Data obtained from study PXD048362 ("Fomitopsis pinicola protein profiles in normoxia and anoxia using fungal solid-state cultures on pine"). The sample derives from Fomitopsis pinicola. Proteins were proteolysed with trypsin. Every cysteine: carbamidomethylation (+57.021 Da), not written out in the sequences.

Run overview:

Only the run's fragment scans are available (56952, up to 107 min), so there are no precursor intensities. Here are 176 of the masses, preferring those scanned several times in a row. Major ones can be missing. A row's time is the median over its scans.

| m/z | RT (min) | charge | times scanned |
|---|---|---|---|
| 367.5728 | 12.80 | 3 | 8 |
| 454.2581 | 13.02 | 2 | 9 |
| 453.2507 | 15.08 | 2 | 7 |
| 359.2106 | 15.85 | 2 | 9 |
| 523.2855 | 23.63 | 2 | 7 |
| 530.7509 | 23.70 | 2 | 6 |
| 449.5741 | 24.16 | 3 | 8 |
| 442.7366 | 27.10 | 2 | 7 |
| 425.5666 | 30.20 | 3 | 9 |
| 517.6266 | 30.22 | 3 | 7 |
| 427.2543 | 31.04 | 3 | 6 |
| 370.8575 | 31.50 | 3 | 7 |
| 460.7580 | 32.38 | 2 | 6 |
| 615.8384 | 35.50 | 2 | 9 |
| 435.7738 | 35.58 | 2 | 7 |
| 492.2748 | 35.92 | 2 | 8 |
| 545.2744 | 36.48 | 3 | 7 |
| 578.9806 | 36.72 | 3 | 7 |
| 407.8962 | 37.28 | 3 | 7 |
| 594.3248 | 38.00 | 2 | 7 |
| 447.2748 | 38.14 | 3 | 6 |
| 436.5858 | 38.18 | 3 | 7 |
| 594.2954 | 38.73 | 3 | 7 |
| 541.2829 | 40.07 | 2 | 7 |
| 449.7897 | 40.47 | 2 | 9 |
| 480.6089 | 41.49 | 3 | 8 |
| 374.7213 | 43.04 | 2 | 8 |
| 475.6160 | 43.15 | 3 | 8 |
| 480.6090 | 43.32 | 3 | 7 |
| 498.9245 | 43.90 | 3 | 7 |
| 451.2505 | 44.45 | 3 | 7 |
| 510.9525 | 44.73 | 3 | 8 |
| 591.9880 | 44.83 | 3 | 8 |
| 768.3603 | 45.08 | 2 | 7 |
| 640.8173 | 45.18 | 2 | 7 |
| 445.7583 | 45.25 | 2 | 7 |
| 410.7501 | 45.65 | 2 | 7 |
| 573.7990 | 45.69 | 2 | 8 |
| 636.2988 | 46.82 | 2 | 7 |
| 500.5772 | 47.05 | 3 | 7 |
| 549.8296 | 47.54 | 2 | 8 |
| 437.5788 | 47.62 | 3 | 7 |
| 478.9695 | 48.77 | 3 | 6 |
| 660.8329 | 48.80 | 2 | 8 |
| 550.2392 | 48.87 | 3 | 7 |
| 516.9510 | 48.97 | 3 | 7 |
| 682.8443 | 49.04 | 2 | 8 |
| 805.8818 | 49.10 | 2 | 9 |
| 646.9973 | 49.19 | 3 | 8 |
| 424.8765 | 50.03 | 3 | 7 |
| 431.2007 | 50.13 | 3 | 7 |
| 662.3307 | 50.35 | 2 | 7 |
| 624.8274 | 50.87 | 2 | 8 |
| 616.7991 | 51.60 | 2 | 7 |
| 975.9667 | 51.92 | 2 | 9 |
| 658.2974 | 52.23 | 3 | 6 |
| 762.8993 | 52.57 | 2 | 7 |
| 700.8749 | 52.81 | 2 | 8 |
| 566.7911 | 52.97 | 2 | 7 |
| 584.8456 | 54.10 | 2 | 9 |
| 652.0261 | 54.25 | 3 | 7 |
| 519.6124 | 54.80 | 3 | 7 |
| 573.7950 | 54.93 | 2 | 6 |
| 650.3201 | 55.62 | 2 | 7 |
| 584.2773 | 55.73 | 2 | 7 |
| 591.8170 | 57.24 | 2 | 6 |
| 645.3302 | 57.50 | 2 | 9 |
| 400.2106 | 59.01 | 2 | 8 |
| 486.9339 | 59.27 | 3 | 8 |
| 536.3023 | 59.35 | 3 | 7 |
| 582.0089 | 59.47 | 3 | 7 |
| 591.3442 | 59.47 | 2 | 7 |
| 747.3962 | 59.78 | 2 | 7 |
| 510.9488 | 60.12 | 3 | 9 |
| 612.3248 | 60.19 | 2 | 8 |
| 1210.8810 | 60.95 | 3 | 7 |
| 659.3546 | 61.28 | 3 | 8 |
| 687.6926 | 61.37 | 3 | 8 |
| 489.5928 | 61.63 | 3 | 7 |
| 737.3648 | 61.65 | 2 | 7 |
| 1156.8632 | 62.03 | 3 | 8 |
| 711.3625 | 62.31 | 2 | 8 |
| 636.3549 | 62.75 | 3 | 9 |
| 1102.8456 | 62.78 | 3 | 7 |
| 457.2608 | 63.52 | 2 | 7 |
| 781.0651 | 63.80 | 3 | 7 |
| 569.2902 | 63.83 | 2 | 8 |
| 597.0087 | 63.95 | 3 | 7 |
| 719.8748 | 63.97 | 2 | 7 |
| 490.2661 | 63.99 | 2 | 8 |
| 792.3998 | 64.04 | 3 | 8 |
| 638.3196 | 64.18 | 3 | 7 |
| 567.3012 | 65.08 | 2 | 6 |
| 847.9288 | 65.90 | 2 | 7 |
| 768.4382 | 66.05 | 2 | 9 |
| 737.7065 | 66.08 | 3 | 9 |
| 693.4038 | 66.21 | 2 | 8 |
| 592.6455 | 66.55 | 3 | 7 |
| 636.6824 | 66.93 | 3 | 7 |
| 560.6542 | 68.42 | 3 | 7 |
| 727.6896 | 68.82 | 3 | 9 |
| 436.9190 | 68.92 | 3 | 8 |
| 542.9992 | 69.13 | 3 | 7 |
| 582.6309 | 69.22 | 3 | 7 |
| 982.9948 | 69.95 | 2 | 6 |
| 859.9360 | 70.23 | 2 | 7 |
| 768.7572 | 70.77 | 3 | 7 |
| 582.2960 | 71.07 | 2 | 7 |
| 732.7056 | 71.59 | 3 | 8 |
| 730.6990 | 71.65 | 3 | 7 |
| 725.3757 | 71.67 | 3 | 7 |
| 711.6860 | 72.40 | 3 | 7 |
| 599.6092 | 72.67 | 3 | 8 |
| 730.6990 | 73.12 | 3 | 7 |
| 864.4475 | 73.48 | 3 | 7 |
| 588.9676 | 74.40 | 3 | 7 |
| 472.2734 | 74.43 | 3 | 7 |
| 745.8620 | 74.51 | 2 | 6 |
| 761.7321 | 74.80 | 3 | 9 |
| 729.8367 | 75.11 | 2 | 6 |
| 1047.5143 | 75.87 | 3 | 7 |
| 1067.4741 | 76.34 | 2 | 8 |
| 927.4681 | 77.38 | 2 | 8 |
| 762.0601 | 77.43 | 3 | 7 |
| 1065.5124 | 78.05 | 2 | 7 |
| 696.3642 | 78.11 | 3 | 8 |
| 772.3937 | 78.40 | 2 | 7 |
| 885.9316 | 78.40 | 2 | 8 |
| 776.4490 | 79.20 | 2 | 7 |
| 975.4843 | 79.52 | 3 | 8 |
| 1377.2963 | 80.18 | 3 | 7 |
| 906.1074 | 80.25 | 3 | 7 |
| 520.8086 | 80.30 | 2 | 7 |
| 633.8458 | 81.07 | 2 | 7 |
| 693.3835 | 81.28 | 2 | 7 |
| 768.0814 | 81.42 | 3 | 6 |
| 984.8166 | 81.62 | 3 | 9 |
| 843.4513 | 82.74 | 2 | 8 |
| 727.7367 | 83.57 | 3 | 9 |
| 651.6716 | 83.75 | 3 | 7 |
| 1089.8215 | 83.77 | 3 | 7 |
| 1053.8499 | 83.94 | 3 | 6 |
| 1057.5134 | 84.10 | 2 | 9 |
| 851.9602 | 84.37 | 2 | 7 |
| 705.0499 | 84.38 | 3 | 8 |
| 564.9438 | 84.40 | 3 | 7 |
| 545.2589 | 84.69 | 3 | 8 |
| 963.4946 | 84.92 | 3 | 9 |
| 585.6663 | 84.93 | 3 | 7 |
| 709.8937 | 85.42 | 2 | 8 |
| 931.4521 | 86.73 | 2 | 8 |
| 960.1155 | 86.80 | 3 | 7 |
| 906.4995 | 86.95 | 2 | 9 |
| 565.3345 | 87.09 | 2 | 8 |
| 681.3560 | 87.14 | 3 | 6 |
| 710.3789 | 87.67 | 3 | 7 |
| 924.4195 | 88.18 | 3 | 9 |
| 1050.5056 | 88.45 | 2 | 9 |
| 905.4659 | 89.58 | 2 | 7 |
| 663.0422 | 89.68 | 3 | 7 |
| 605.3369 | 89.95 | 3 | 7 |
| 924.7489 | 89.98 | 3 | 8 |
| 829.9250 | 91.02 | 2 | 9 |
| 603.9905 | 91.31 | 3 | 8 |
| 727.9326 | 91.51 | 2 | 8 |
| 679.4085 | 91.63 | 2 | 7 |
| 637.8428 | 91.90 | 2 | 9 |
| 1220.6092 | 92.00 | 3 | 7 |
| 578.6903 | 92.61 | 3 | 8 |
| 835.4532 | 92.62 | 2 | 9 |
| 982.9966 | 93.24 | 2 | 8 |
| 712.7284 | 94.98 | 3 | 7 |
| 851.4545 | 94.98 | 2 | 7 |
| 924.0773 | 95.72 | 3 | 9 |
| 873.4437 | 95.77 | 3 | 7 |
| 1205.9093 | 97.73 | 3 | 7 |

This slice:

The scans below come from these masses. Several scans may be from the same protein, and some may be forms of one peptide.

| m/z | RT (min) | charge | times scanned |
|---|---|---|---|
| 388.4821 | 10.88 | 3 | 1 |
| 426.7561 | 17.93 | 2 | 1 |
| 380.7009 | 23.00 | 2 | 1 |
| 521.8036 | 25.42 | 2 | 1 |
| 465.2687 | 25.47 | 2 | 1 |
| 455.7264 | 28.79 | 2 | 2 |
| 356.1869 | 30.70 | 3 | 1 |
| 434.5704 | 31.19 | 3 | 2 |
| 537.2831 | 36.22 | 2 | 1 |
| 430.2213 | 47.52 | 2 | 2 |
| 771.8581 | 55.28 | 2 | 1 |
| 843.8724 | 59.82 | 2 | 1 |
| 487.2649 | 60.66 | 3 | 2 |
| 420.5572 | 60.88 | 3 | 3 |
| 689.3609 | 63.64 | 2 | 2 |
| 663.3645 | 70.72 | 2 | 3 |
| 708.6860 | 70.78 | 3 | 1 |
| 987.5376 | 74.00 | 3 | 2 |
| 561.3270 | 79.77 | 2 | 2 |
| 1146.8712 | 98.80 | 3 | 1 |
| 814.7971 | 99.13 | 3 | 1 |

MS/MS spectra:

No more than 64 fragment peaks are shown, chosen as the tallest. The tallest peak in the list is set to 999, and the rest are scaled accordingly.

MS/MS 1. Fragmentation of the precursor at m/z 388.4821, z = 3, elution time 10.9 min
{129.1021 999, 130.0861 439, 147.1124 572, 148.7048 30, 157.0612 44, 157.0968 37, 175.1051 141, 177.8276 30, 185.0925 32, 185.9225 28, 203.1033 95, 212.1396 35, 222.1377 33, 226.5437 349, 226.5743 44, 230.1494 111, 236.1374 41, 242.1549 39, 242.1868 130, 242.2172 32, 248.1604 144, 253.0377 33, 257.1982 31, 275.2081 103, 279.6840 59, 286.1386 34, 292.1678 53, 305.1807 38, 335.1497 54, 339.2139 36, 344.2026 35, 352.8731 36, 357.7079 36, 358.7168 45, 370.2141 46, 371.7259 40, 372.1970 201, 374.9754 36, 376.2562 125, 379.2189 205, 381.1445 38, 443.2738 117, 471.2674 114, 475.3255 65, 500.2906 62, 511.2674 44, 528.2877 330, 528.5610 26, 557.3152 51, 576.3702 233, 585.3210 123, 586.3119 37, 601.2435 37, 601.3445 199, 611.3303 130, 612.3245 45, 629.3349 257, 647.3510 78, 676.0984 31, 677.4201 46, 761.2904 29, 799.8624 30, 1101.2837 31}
Rank 1: NSSNCEHCR
Certainty: 30%
Lower-ranked matches: none of these, 70%
What each peak is: 335.1497 = y2, 381.1445 = y5²⁺, 601.2435 = y4, 761.2904 = y5

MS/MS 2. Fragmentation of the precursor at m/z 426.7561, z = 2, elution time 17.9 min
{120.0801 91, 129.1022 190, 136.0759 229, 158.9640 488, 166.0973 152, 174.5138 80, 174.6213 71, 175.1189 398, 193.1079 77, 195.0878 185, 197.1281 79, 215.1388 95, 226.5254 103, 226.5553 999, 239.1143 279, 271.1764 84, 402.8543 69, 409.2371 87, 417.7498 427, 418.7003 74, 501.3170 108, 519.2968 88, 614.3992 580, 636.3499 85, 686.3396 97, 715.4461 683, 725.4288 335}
Rank 1: HTLNVIR
Certainty: 85%
Lower-ranked matches: none of these, 15%
What each peak is: 175.1189 = y1, 197.1281 = int TL-H2O, 215.1388 = int TL, 239.1143 = b2, 271.1764 = y2-NH3, 417.7498 = precursor-H2O²⁺, 501.3170 = y4, 614.3992 = y5, 715.4461 = y6

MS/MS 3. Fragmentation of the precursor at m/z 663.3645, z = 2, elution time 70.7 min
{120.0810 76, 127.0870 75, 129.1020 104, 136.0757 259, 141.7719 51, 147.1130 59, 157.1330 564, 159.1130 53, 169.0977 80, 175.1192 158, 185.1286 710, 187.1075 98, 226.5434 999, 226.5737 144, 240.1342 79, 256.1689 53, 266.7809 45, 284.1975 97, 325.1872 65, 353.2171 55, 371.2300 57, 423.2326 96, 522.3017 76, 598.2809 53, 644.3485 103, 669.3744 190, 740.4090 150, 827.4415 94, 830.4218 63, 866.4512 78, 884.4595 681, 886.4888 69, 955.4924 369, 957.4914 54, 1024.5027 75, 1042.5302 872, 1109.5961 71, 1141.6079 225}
Rank 1: ALVSAGSAFVTFR
Certainty: 99%
What each peak is: 120.0810 = imm F, 157.1330 = a2, 159.1130 = int VS-CO, 169.0977 = int VS-H2O, 175.1192 = y1, 185.1286 = b2, 187.1075 = int VS, 284.1975 = b3, 353.2171 = b4-H2O, 371.2300 = b4, 423.2326 = y3, 522.3017 = y4, 669.3744 = y5, 740.4090 = y6, 827.4415 = y7, 866.4512 = y8-H2O, 884.4595 = y8, 955.4924 = y9, 1042.5302 = y10, 1141.6079 = y11

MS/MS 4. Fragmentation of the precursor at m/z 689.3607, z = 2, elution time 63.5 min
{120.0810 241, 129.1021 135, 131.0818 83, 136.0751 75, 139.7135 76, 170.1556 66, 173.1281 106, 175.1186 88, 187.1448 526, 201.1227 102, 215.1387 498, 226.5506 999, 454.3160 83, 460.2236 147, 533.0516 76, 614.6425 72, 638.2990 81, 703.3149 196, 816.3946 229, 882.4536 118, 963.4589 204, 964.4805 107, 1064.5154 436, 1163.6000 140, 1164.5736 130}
Rank 1: TLVTFLQDNGNR
Certainty: 99%
What each peak is: 120.0810 = imm F, 173.1281 = int VT-CO, 175.1186 = y1, 187.1448 = a2, 201.1227 = int VT, 215.1387 = b2, 460.2236 = y4, 703.3149 = y6, 816.3946 = y7, 963.4589 = y8, 1064.5154 = y9, 1163.6000 = y10

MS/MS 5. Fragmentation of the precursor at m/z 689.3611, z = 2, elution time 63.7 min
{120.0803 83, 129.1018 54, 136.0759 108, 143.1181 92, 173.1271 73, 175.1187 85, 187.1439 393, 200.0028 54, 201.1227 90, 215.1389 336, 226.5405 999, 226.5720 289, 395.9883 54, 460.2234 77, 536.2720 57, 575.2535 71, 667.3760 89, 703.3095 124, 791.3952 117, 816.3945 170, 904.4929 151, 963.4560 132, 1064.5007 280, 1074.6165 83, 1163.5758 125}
Same precursor as scan 4 and at about the same time. The peaks in common include that scan's b2, y1, y4, y6, y7, y8, y9 and y10.
Rank 1: TLVTFLQDNGNR
Certainty: 99%
What each peak is: 120.0803 = imm F, 173.1271 = int VT-CO, 175.1187 = y1, 187.1439 = a2, 201.1227 = int VT, 215.1389 = b2, 460.2234 = y4, 575.2535 = y5, 703.3095 = y6, 816.3945 = y7, 963.4560 = y8, 1064.5007 = y9, 1163.5758 = y10

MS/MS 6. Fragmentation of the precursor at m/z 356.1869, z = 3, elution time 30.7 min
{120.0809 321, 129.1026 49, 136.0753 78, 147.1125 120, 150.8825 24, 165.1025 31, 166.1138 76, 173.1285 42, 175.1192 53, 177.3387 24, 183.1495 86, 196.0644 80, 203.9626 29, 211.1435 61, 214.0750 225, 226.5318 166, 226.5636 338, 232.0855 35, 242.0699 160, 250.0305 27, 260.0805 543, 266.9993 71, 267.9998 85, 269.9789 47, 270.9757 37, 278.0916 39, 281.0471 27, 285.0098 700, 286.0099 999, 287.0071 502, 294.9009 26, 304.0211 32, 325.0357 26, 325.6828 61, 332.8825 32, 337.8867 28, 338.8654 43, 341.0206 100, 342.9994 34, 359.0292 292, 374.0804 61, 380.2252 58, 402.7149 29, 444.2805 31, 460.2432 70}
Rank 1: FCSLLDRR
Certainty: 45%
Lower-ranked matches: none of these, 55%
What each peak is: 120.0809 = imm F, 166.1138 = y2²⁺, 175.1192 = y1, 380.2252 = y6²⁺, 460.2432 = y7²⁺

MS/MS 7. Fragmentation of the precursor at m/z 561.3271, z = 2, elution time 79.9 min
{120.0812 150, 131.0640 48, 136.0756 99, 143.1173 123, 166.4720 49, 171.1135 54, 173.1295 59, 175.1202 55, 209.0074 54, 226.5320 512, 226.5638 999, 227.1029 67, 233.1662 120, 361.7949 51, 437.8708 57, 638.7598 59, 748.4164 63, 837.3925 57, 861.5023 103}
Rank 1: IFLNAAGFLR
Certainty: 75%
Lower-ranked matches: none of these, 25%
What each peak is: 120.0812 = imm F, 175.1202 = y1, 233.1662 = a2, 748.4164 = y7, 861.5023 = y8

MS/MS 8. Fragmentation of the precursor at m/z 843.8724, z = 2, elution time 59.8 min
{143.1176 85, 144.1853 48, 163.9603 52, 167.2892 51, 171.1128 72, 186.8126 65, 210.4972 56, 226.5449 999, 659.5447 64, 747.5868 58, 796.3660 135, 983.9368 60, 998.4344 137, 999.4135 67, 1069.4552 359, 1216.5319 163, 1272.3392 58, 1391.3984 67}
Rank 1: GLNDAFASDSFSDNAR
Certainty: 90%
What each peak is: 143.1176 = a2, 171.1128 = b2, 796.3660 = y7, 998.4344 = y9, 1069.4552 = y10, 1216.5319 = y11

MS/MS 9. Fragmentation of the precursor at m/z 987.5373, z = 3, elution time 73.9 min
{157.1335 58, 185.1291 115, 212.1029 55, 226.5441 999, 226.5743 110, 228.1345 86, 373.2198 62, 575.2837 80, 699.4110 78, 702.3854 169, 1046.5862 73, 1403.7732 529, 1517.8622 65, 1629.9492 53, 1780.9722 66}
Rank 1: AIVQSLSGNPNVTYIPSGGGHVLLNVPTR
Certainty: 60%
Lower-ranked matches: none of these, 40%
What each peak is: 157.1335 = a2, 185.1291 = b2, 212.1029 = int NP, 228.1345 = y4-NH3²⁺, 373.2198 = y3, 575.2837 = int PNVTY, 699.4110 = b7, 702.3854 = y14²⁺, 1403.7732 = y14, 1780.9722 = y17

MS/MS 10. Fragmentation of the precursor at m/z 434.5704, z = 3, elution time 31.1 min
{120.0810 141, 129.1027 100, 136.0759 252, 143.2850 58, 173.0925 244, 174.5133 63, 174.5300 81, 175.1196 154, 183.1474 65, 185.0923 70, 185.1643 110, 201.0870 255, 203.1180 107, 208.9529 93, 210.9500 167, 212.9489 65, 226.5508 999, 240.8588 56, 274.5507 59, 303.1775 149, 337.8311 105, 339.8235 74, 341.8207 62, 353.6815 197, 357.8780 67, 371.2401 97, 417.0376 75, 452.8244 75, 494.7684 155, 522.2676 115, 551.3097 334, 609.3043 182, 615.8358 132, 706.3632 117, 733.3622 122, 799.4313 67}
Rank 1: AELVRPFGEQR
Certainty: 99%
What each peak is: 120.0810 = imm F, 173.0925 = a2, 175.1196 = y1, 201.0870 = b2, 303.1775 = y2, 494.7684 = y8²⁺, 551.3097 = y9²⁺, 615.8358 = y10²⁺, 733.3622 = y6

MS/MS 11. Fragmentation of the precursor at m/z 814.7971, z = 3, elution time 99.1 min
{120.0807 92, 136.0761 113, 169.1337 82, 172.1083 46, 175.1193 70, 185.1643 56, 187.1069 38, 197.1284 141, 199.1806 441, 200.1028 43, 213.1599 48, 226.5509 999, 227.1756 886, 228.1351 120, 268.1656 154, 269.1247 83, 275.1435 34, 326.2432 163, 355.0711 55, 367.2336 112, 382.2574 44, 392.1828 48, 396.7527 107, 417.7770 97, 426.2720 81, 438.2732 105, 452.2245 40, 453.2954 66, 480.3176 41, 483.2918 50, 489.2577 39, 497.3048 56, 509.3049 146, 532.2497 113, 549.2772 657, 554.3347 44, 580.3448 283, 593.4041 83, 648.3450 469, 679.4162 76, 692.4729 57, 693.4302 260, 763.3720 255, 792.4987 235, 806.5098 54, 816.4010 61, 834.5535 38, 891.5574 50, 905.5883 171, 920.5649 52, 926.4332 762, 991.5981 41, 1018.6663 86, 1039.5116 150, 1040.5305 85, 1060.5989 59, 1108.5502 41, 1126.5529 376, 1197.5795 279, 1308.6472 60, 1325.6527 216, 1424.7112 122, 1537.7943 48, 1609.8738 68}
Rank 1: IIVPVAVAAALVQASIYDVPGGYR
Certainty: 99%
What each peak is: 136.0761 = imm Y, 169.1337 = int VP-CO, 172.1083 = int QA-CO, 175.1193 = y1, 185.1643 = int IV-CO, 197.1284 = int VP, 199.1806 = a2, 200.1028 = int QA, 213.1599 = int IV, 227.1756 = b2, 228.1351 = int VQ, 268.1656 = int PVA, 275.1435 = y5²⁺, 326.2432 = b3, 367.2336 = int VPVA, 392.1828 = int IYD, 438.2732 = int PVAVA, 452.2245 = y4, 509.3049 = int PVAVAA, 532.2497 = y5-NH3, 549.2772 = y5, 593.4041 = b6, 648.3450 = y6, 692.4729 = b7, 763.3720 = y7, 834.5535 = b9, 905.5883 = b10, 926.4332 = y8, 1018.6663 = b11, 1039.5116 = y9, 1108.5502 = y10-H2O, 1126.5529 = y10, 1197.5795 = y11, 1308.6472 = y12-NH3, 1325.6527 = y12, 1424.7112 = y13, 1537.7943 = y14

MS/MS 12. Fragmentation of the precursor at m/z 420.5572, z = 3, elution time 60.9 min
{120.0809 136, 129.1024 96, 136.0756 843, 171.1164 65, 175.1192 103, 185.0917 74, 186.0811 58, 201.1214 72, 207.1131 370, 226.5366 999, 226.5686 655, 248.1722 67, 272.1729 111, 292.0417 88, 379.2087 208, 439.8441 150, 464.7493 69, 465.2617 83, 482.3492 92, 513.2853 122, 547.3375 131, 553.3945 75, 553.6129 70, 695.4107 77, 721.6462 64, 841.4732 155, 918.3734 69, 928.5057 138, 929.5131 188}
Rank 1: YAPSFFKFPR
Certainty: 99%
What each peak is: 120.0809 = imm F, 136.0756 = imm Y, 175.1192 = y1, 185.0917 = int PS, 207.1131 = a2, 272.1729 = y2, 464.7493 = y7²⁺, 513.2853 = y8²⁺, 547.3375 = y4, 841.4732 = y6, 928.5057 = y7

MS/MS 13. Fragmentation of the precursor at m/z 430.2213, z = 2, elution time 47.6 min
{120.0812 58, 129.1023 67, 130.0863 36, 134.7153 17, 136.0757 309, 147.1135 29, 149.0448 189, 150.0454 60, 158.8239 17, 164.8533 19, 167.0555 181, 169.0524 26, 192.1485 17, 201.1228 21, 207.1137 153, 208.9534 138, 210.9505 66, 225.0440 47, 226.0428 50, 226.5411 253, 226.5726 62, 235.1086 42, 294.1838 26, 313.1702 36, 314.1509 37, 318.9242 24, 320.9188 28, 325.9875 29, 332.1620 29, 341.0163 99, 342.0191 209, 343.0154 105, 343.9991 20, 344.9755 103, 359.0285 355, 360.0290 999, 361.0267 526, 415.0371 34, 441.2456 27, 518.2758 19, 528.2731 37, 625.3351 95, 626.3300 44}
Against scan 12, this peptide measures about 400.22 Da lighter. Moved by the same mass, divided by the ion's charge: that scan's y4 to 147.1135 (y1 here), y6 to 441.2456 (y3 here), y7 to 528.2731 (y4 here), y8²⁺ to 313.1702 (y5²⁺ here).
Rank 1: YAPSFFK
Certainty: 99%
What each peak is: 120.0812 = imm F, 129.1023 = y1-H2O, 130.0863 = y1-NH3, 136.0757 = imm Y, 147.1135 = y1, 207.1137 = a2, 235.1086 = b2, 294.1838 = y2, 313.1702 = y5²⁺, 314.1509 = b3-H2O, 332.1620 = b3, 441.2456 = y3, 528.2731 = y4, 625.3351 = y5

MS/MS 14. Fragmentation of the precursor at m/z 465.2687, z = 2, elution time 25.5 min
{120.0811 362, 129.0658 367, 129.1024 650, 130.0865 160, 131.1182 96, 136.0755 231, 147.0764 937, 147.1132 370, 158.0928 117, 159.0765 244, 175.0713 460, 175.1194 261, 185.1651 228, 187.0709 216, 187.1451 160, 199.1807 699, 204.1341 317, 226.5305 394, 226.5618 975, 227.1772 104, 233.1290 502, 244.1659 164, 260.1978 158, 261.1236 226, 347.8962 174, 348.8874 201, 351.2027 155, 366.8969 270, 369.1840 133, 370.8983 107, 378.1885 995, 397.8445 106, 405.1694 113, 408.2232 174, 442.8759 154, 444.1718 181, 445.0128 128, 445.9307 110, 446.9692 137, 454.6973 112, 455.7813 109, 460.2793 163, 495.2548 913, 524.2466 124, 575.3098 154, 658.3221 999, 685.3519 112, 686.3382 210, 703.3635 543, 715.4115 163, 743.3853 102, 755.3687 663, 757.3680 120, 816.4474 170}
Rank 1: IIQDAELK
Certainty: 99%
What each peak is: 129.1024 = y1-H2O, 130.0865 = y1-NH3, 147.1132 = y1, 199.1807 = a2, 227.1772 = b2, 260.1978 = y2, 460.2793 = y4, 575.3098 = y5, 685.3519 = y6-H2O, 686.3382 = y6-NH3, 703.3635 = y6, 816.4474 = y7
Likely interfering peptide: SSPYSGFGK, charge 2, m/z 465.22; its peaks: 175.0713 = b2, 204.1341 = y2, 351.2027 = y3, 408.2232 = y4, 495.2548 = y5, 658.3221 = y6

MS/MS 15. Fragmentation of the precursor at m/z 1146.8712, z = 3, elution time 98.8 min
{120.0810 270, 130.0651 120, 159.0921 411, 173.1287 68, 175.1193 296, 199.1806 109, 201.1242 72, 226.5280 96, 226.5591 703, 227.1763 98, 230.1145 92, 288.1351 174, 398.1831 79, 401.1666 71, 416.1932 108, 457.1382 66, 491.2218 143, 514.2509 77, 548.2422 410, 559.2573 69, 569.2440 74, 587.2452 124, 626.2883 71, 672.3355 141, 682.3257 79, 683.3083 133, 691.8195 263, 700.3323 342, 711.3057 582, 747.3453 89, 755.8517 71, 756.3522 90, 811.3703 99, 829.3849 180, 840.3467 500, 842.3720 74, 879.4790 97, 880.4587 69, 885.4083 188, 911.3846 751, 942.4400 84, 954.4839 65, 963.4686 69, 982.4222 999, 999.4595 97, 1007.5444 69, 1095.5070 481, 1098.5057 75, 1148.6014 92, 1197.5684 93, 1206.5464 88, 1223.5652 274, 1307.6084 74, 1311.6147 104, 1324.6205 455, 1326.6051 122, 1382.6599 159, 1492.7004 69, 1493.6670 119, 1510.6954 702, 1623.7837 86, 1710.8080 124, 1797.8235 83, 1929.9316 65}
Rank 1: WNGDIIGQGGPTNAEFASIWTQLAAEYGSNDR
Certainty: 90%
What each peak is: 120.0810 = imm F, 159.0921 = imm W, 173.1287 = int SI-CO, 175.1193 = y1, 199.1806 = int II-CO, 201.1242 = int SI, 227.1763 = int II, 230.1145 = int TQ, 288.1351 = int WT, 398.1831 = int WTQ-H2O, 416.1932 = int WTQ, 491.2218 = y4, 548.2422 = y5, 682.3257 = b6-NH3, 711.3057 = y6, 747.3453 = y13-NH3²⁺, 755.8517 = y13²⁺, 756.3522 = y13²⁺ isotope, 840.3467 = y7, 911.3846 = y8, 982.4222 = y9, 1206.5464 = y11-NH3, 1223.5652 = y11, 1324.6205 = y12, 1493.6670 = b15-NH3, 1510.6954 = b15, 1623.7837 = y14, 1710.8080 = y15, 1797.8235 = b18-H2O

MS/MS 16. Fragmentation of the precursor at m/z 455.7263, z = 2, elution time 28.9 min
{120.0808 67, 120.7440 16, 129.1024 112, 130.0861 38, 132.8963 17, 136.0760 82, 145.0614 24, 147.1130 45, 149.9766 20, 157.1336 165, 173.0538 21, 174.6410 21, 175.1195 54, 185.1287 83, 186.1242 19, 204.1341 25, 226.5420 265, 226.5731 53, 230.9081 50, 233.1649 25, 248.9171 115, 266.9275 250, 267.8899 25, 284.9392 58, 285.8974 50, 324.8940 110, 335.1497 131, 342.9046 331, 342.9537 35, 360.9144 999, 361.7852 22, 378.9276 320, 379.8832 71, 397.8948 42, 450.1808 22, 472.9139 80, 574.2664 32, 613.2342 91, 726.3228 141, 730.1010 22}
Rank 1: AILYDCR
Certainty: 99%
What each peak is: 136.0760 = imm Y, 157.1336 = a2, 175.1195 = y1, 185.1287 = b2, 335.1497 = y2, 450.1808 = y3, 613.2342 = y4, 726.3228 = y5

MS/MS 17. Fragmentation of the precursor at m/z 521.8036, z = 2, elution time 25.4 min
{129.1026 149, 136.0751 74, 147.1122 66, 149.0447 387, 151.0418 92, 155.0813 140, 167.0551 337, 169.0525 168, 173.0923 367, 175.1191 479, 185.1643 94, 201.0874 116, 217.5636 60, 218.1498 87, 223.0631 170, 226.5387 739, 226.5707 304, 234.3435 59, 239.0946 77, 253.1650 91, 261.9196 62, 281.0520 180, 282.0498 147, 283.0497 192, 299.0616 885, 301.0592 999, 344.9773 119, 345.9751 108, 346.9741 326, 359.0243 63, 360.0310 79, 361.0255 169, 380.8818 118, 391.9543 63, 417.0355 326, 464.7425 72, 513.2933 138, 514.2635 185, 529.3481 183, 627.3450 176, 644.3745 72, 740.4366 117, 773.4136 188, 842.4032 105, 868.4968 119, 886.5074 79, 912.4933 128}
Rank 1: IREDLLQR
Certainty: 99%
What each peak is: 175.1191 = y1, 253.1650 = b2-NH3, 513.2933 = precursor-NH3²⁺, 514.2635 = b4, 529.3481 = y4, 627.3450 = b5, 644.3745 = y5, 740.4366 = b6, 773.4136 = y6, 868.4968 = b7, 912.4933 = y7-NH3

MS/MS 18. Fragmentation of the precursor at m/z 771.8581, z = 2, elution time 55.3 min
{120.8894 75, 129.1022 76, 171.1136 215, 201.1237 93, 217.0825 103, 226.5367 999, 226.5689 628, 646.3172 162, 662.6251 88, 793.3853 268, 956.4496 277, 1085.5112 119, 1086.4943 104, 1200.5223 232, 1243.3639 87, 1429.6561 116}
Rank 1: LGATDEYFENEVR
Certainty: 99%
What each peak is: 171.1136 = b2, 646.3172 = y5, 793.3853 = y6, 956.4496 = y7, 1200.5223 = y9

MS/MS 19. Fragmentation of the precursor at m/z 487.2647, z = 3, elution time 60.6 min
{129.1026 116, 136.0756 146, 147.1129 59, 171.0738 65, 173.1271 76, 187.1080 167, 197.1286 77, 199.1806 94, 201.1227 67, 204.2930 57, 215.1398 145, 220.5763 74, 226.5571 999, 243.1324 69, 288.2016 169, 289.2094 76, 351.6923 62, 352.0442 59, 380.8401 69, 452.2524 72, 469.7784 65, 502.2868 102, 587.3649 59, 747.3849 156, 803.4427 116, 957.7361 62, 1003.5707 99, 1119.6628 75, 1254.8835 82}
Rank 1: LEDVSITHLTFGK
Certainty: 90%
What each peak is: 129.1026 = y1-H2O, 147.1129 = y1, 187.1080 = y2-NH3, 215.1398 = a2, 243.1324 = b2, 452.2524 = y4, 502.2868 = y9²⁺, 803.4427 = y7, 1003.5707 = y9

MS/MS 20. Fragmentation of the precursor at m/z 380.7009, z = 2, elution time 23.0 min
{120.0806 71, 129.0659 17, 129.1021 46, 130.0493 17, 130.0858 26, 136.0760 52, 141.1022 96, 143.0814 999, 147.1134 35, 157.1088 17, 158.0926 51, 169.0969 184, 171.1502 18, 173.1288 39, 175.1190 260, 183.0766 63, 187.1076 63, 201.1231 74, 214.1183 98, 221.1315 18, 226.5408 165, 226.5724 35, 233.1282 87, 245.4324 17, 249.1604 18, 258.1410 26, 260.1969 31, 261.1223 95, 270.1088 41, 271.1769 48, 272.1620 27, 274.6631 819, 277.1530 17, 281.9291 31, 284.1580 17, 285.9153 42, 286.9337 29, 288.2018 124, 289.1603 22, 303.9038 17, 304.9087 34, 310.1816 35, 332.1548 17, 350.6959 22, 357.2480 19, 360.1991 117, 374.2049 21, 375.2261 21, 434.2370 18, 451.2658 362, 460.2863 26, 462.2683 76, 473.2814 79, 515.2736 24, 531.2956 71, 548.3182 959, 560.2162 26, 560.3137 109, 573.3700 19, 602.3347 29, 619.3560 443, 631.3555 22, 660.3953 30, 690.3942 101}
Rank 1: (ac)-SASLANR
Certainty: 90%
What each peak is: 130.0493 = b1, 157.1088 = y1-H2O, 158.0926 = y1-NH3, 175.1190 = y1, 183.0766 = b2-H2O, 270.1088 = b3-H2O, 289.1603 = y2, 360.1991 = y3, 473.2814 = y4, 560.3137 = y5, 631.3555 = y6

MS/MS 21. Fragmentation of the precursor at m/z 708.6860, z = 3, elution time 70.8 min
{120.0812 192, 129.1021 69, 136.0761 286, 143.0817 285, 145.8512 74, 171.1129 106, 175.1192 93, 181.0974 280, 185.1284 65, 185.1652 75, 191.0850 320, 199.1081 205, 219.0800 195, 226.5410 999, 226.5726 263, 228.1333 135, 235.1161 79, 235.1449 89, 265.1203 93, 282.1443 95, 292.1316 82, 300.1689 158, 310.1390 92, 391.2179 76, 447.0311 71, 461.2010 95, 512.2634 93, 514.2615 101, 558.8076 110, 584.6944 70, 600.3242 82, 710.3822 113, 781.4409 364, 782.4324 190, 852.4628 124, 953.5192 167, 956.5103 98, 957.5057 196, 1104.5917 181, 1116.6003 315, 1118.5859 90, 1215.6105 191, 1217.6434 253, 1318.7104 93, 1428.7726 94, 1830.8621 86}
Rank 1: SMEYSVIVFDTAPTGHTLR
Certainty: 90%
What each peak is: 120.0812 = imm F, 136.0761 = imm Y, 175.1192 = y1, 191.0850 = a2, 219.0800 = b2, 391.2179 = y7²⁺, 781.4409 = y7, 852.4628 = y8, 953.5192 = y9, 1215.6105 = y11

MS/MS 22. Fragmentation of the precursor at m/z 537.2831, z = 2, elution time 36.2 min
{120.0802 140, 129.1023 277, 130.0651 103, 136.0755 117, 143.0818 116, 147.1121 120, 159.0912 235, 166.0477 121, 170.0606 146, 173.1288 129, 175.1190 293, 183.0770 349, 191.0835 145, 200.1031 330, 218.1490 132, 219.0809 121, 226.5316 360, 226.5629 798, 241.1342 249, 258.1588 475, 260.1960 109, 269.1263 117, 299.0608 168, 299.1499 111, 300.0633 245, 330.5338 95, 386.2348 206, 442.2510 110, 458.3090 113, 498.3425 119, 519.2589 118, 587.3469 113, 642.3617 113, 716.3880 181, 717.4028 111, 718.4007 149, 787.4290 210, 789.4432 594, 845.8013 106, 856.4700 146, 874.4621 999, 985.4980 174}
Rank 1: AQSAEELLGR
Certainty: 99%
What each peak is: 175.1190 = y1, 183.0770 = b2-NH3, 200.1031 = b2, 269.1263 = b3-H2O, 458.3090 = y4, 587.3469 = y5, 716.3880 = y6, 787.4290 = y7, 874.4621 = y8, 985.4980 = y9-NH3

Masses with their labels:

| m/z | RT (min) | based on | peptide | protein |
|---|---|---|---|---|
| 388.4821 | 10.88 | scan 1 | NSSNCEHCR (only a guess) | ArsA/GET3 Anion-transporting ATPase-like domain-containing protein (S8E3V1), if the peptide is right |
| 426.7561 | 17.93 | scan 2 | HTLNVIR | Transcription elongation factor Spt6 (S8E185) |
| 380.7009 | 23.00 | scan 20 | (ac)-SASLANR | Prohibitin (S8EGB5) |
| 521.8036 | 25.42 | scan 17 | IREDLLQR | Prohibitin (S8EGB5) |
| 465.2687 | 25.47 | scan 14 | IIQDAELK | Transcription elongation factor Spt6 (S8E185) |
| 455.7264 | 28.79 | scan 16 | AILYDCR | Prohibitin (S8EGB5) |
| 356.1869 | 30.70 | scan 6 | FCSLLDRR (only a guess) | Transcription elongation factor Spt6 (S8E185), if the peptide is right |
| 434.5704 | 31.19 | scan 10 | AELVRPFGEQR | Transcription elongation factor Spt6 (S8E185) |
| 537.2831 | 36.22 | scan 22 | AQSAEELLGR | Transcription elongation factor Spt6 (S8E185) |
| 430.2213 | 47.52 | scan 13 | YAPSFFK | Epoxide hydrolase N-terminal domain-containing protein (S8E1H1) |
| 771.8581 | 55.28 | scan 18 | LGATDEYFENEVR | Transcription elongation factor Spt6 (S8E185) |
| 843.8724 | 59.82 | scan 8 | GLNDAFASDSFSDNAR | Transcription elongation factor Spt6 (S8E185) |
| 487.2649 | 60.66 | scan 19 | LEDVSITHLTFGK | Prohibitin (S8EGB5) |
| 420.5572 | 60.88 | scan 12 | YAPSFFKFPR | Epoxide hydrolase N-terminal domain-containing protein (S8E1H1) |
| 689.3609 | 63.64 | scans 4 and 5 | TLVTFLQDNGNR | cellulase (A0A165UKW8) |
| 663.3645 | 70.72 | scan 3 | ALVSAGSAFVTFR | Prohibitin (S8EGB5) |
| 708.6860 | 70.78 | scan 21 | SMEYSVIVFDTAPTGHTLR | ArsA/GET3 Anion-transporting ATPase-like domain-containing protein (S8E3V1) |
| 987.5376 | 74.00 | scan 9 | AIVQSLSGNPNVTYIPSGGGHVLLNVPTR (uncertain) | Prohibitin (S8EGB5), if the peptide is right |
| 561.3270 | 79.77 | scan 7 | IFLNAAGFLR (uncertain) | Transcription elongation factor Spt6 (S8E185), if the peptide is right |
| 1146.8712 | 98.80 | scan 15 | WNGDIIGQGGPTNAEFASIWTQLAAEYGSNDR | cellulase (A0A165UKW8) |
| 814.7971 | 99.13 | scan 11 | IIVPVAVAAALVQASIYDVPGGYR | Prohibitin (S8EGB5) |

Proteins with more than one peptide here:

- Scans 2, 8, 10, 14, 18 and 22: 6 peptides of Transcription elongation factor Spt6 (FOMPIDRAFT_1024572, S8E185, Fomitopsis schrenkii). These scans cover residues 439-451, 561-570, 666-681, 998-1005 and 1093-1110 of its 1559 residues. Scans 6 and 7 may belong here too.
- Scans 3, 11, 16, 17, 19 and 20: 6 peptides of Prohibitin (FOMPIDRAFT_1021898, S8EGB5, Fomitopsis schrenkii). These scans cover residues 2-32, 61-67, 147-154, 162-174 and 224-236 of its 272 residues. Scan 9 may belong here too.
- Scans 4, 5 and 15: 2 peptides of cellulase (DAEQUDRAFT_761035, A0A165UKW8, Daedalea quercina). These scans cover residues 120-151 and 251-262 of its 335 residues.
- Scans 12 and 13: 2 peptides of Epoxide hydrolase N-terminal domain-containing protein (FOMPIDRAFT_1165064, S8E1H1, Fomitopsis schrenkii). These scans cover residues 208-217 of its 400 residues.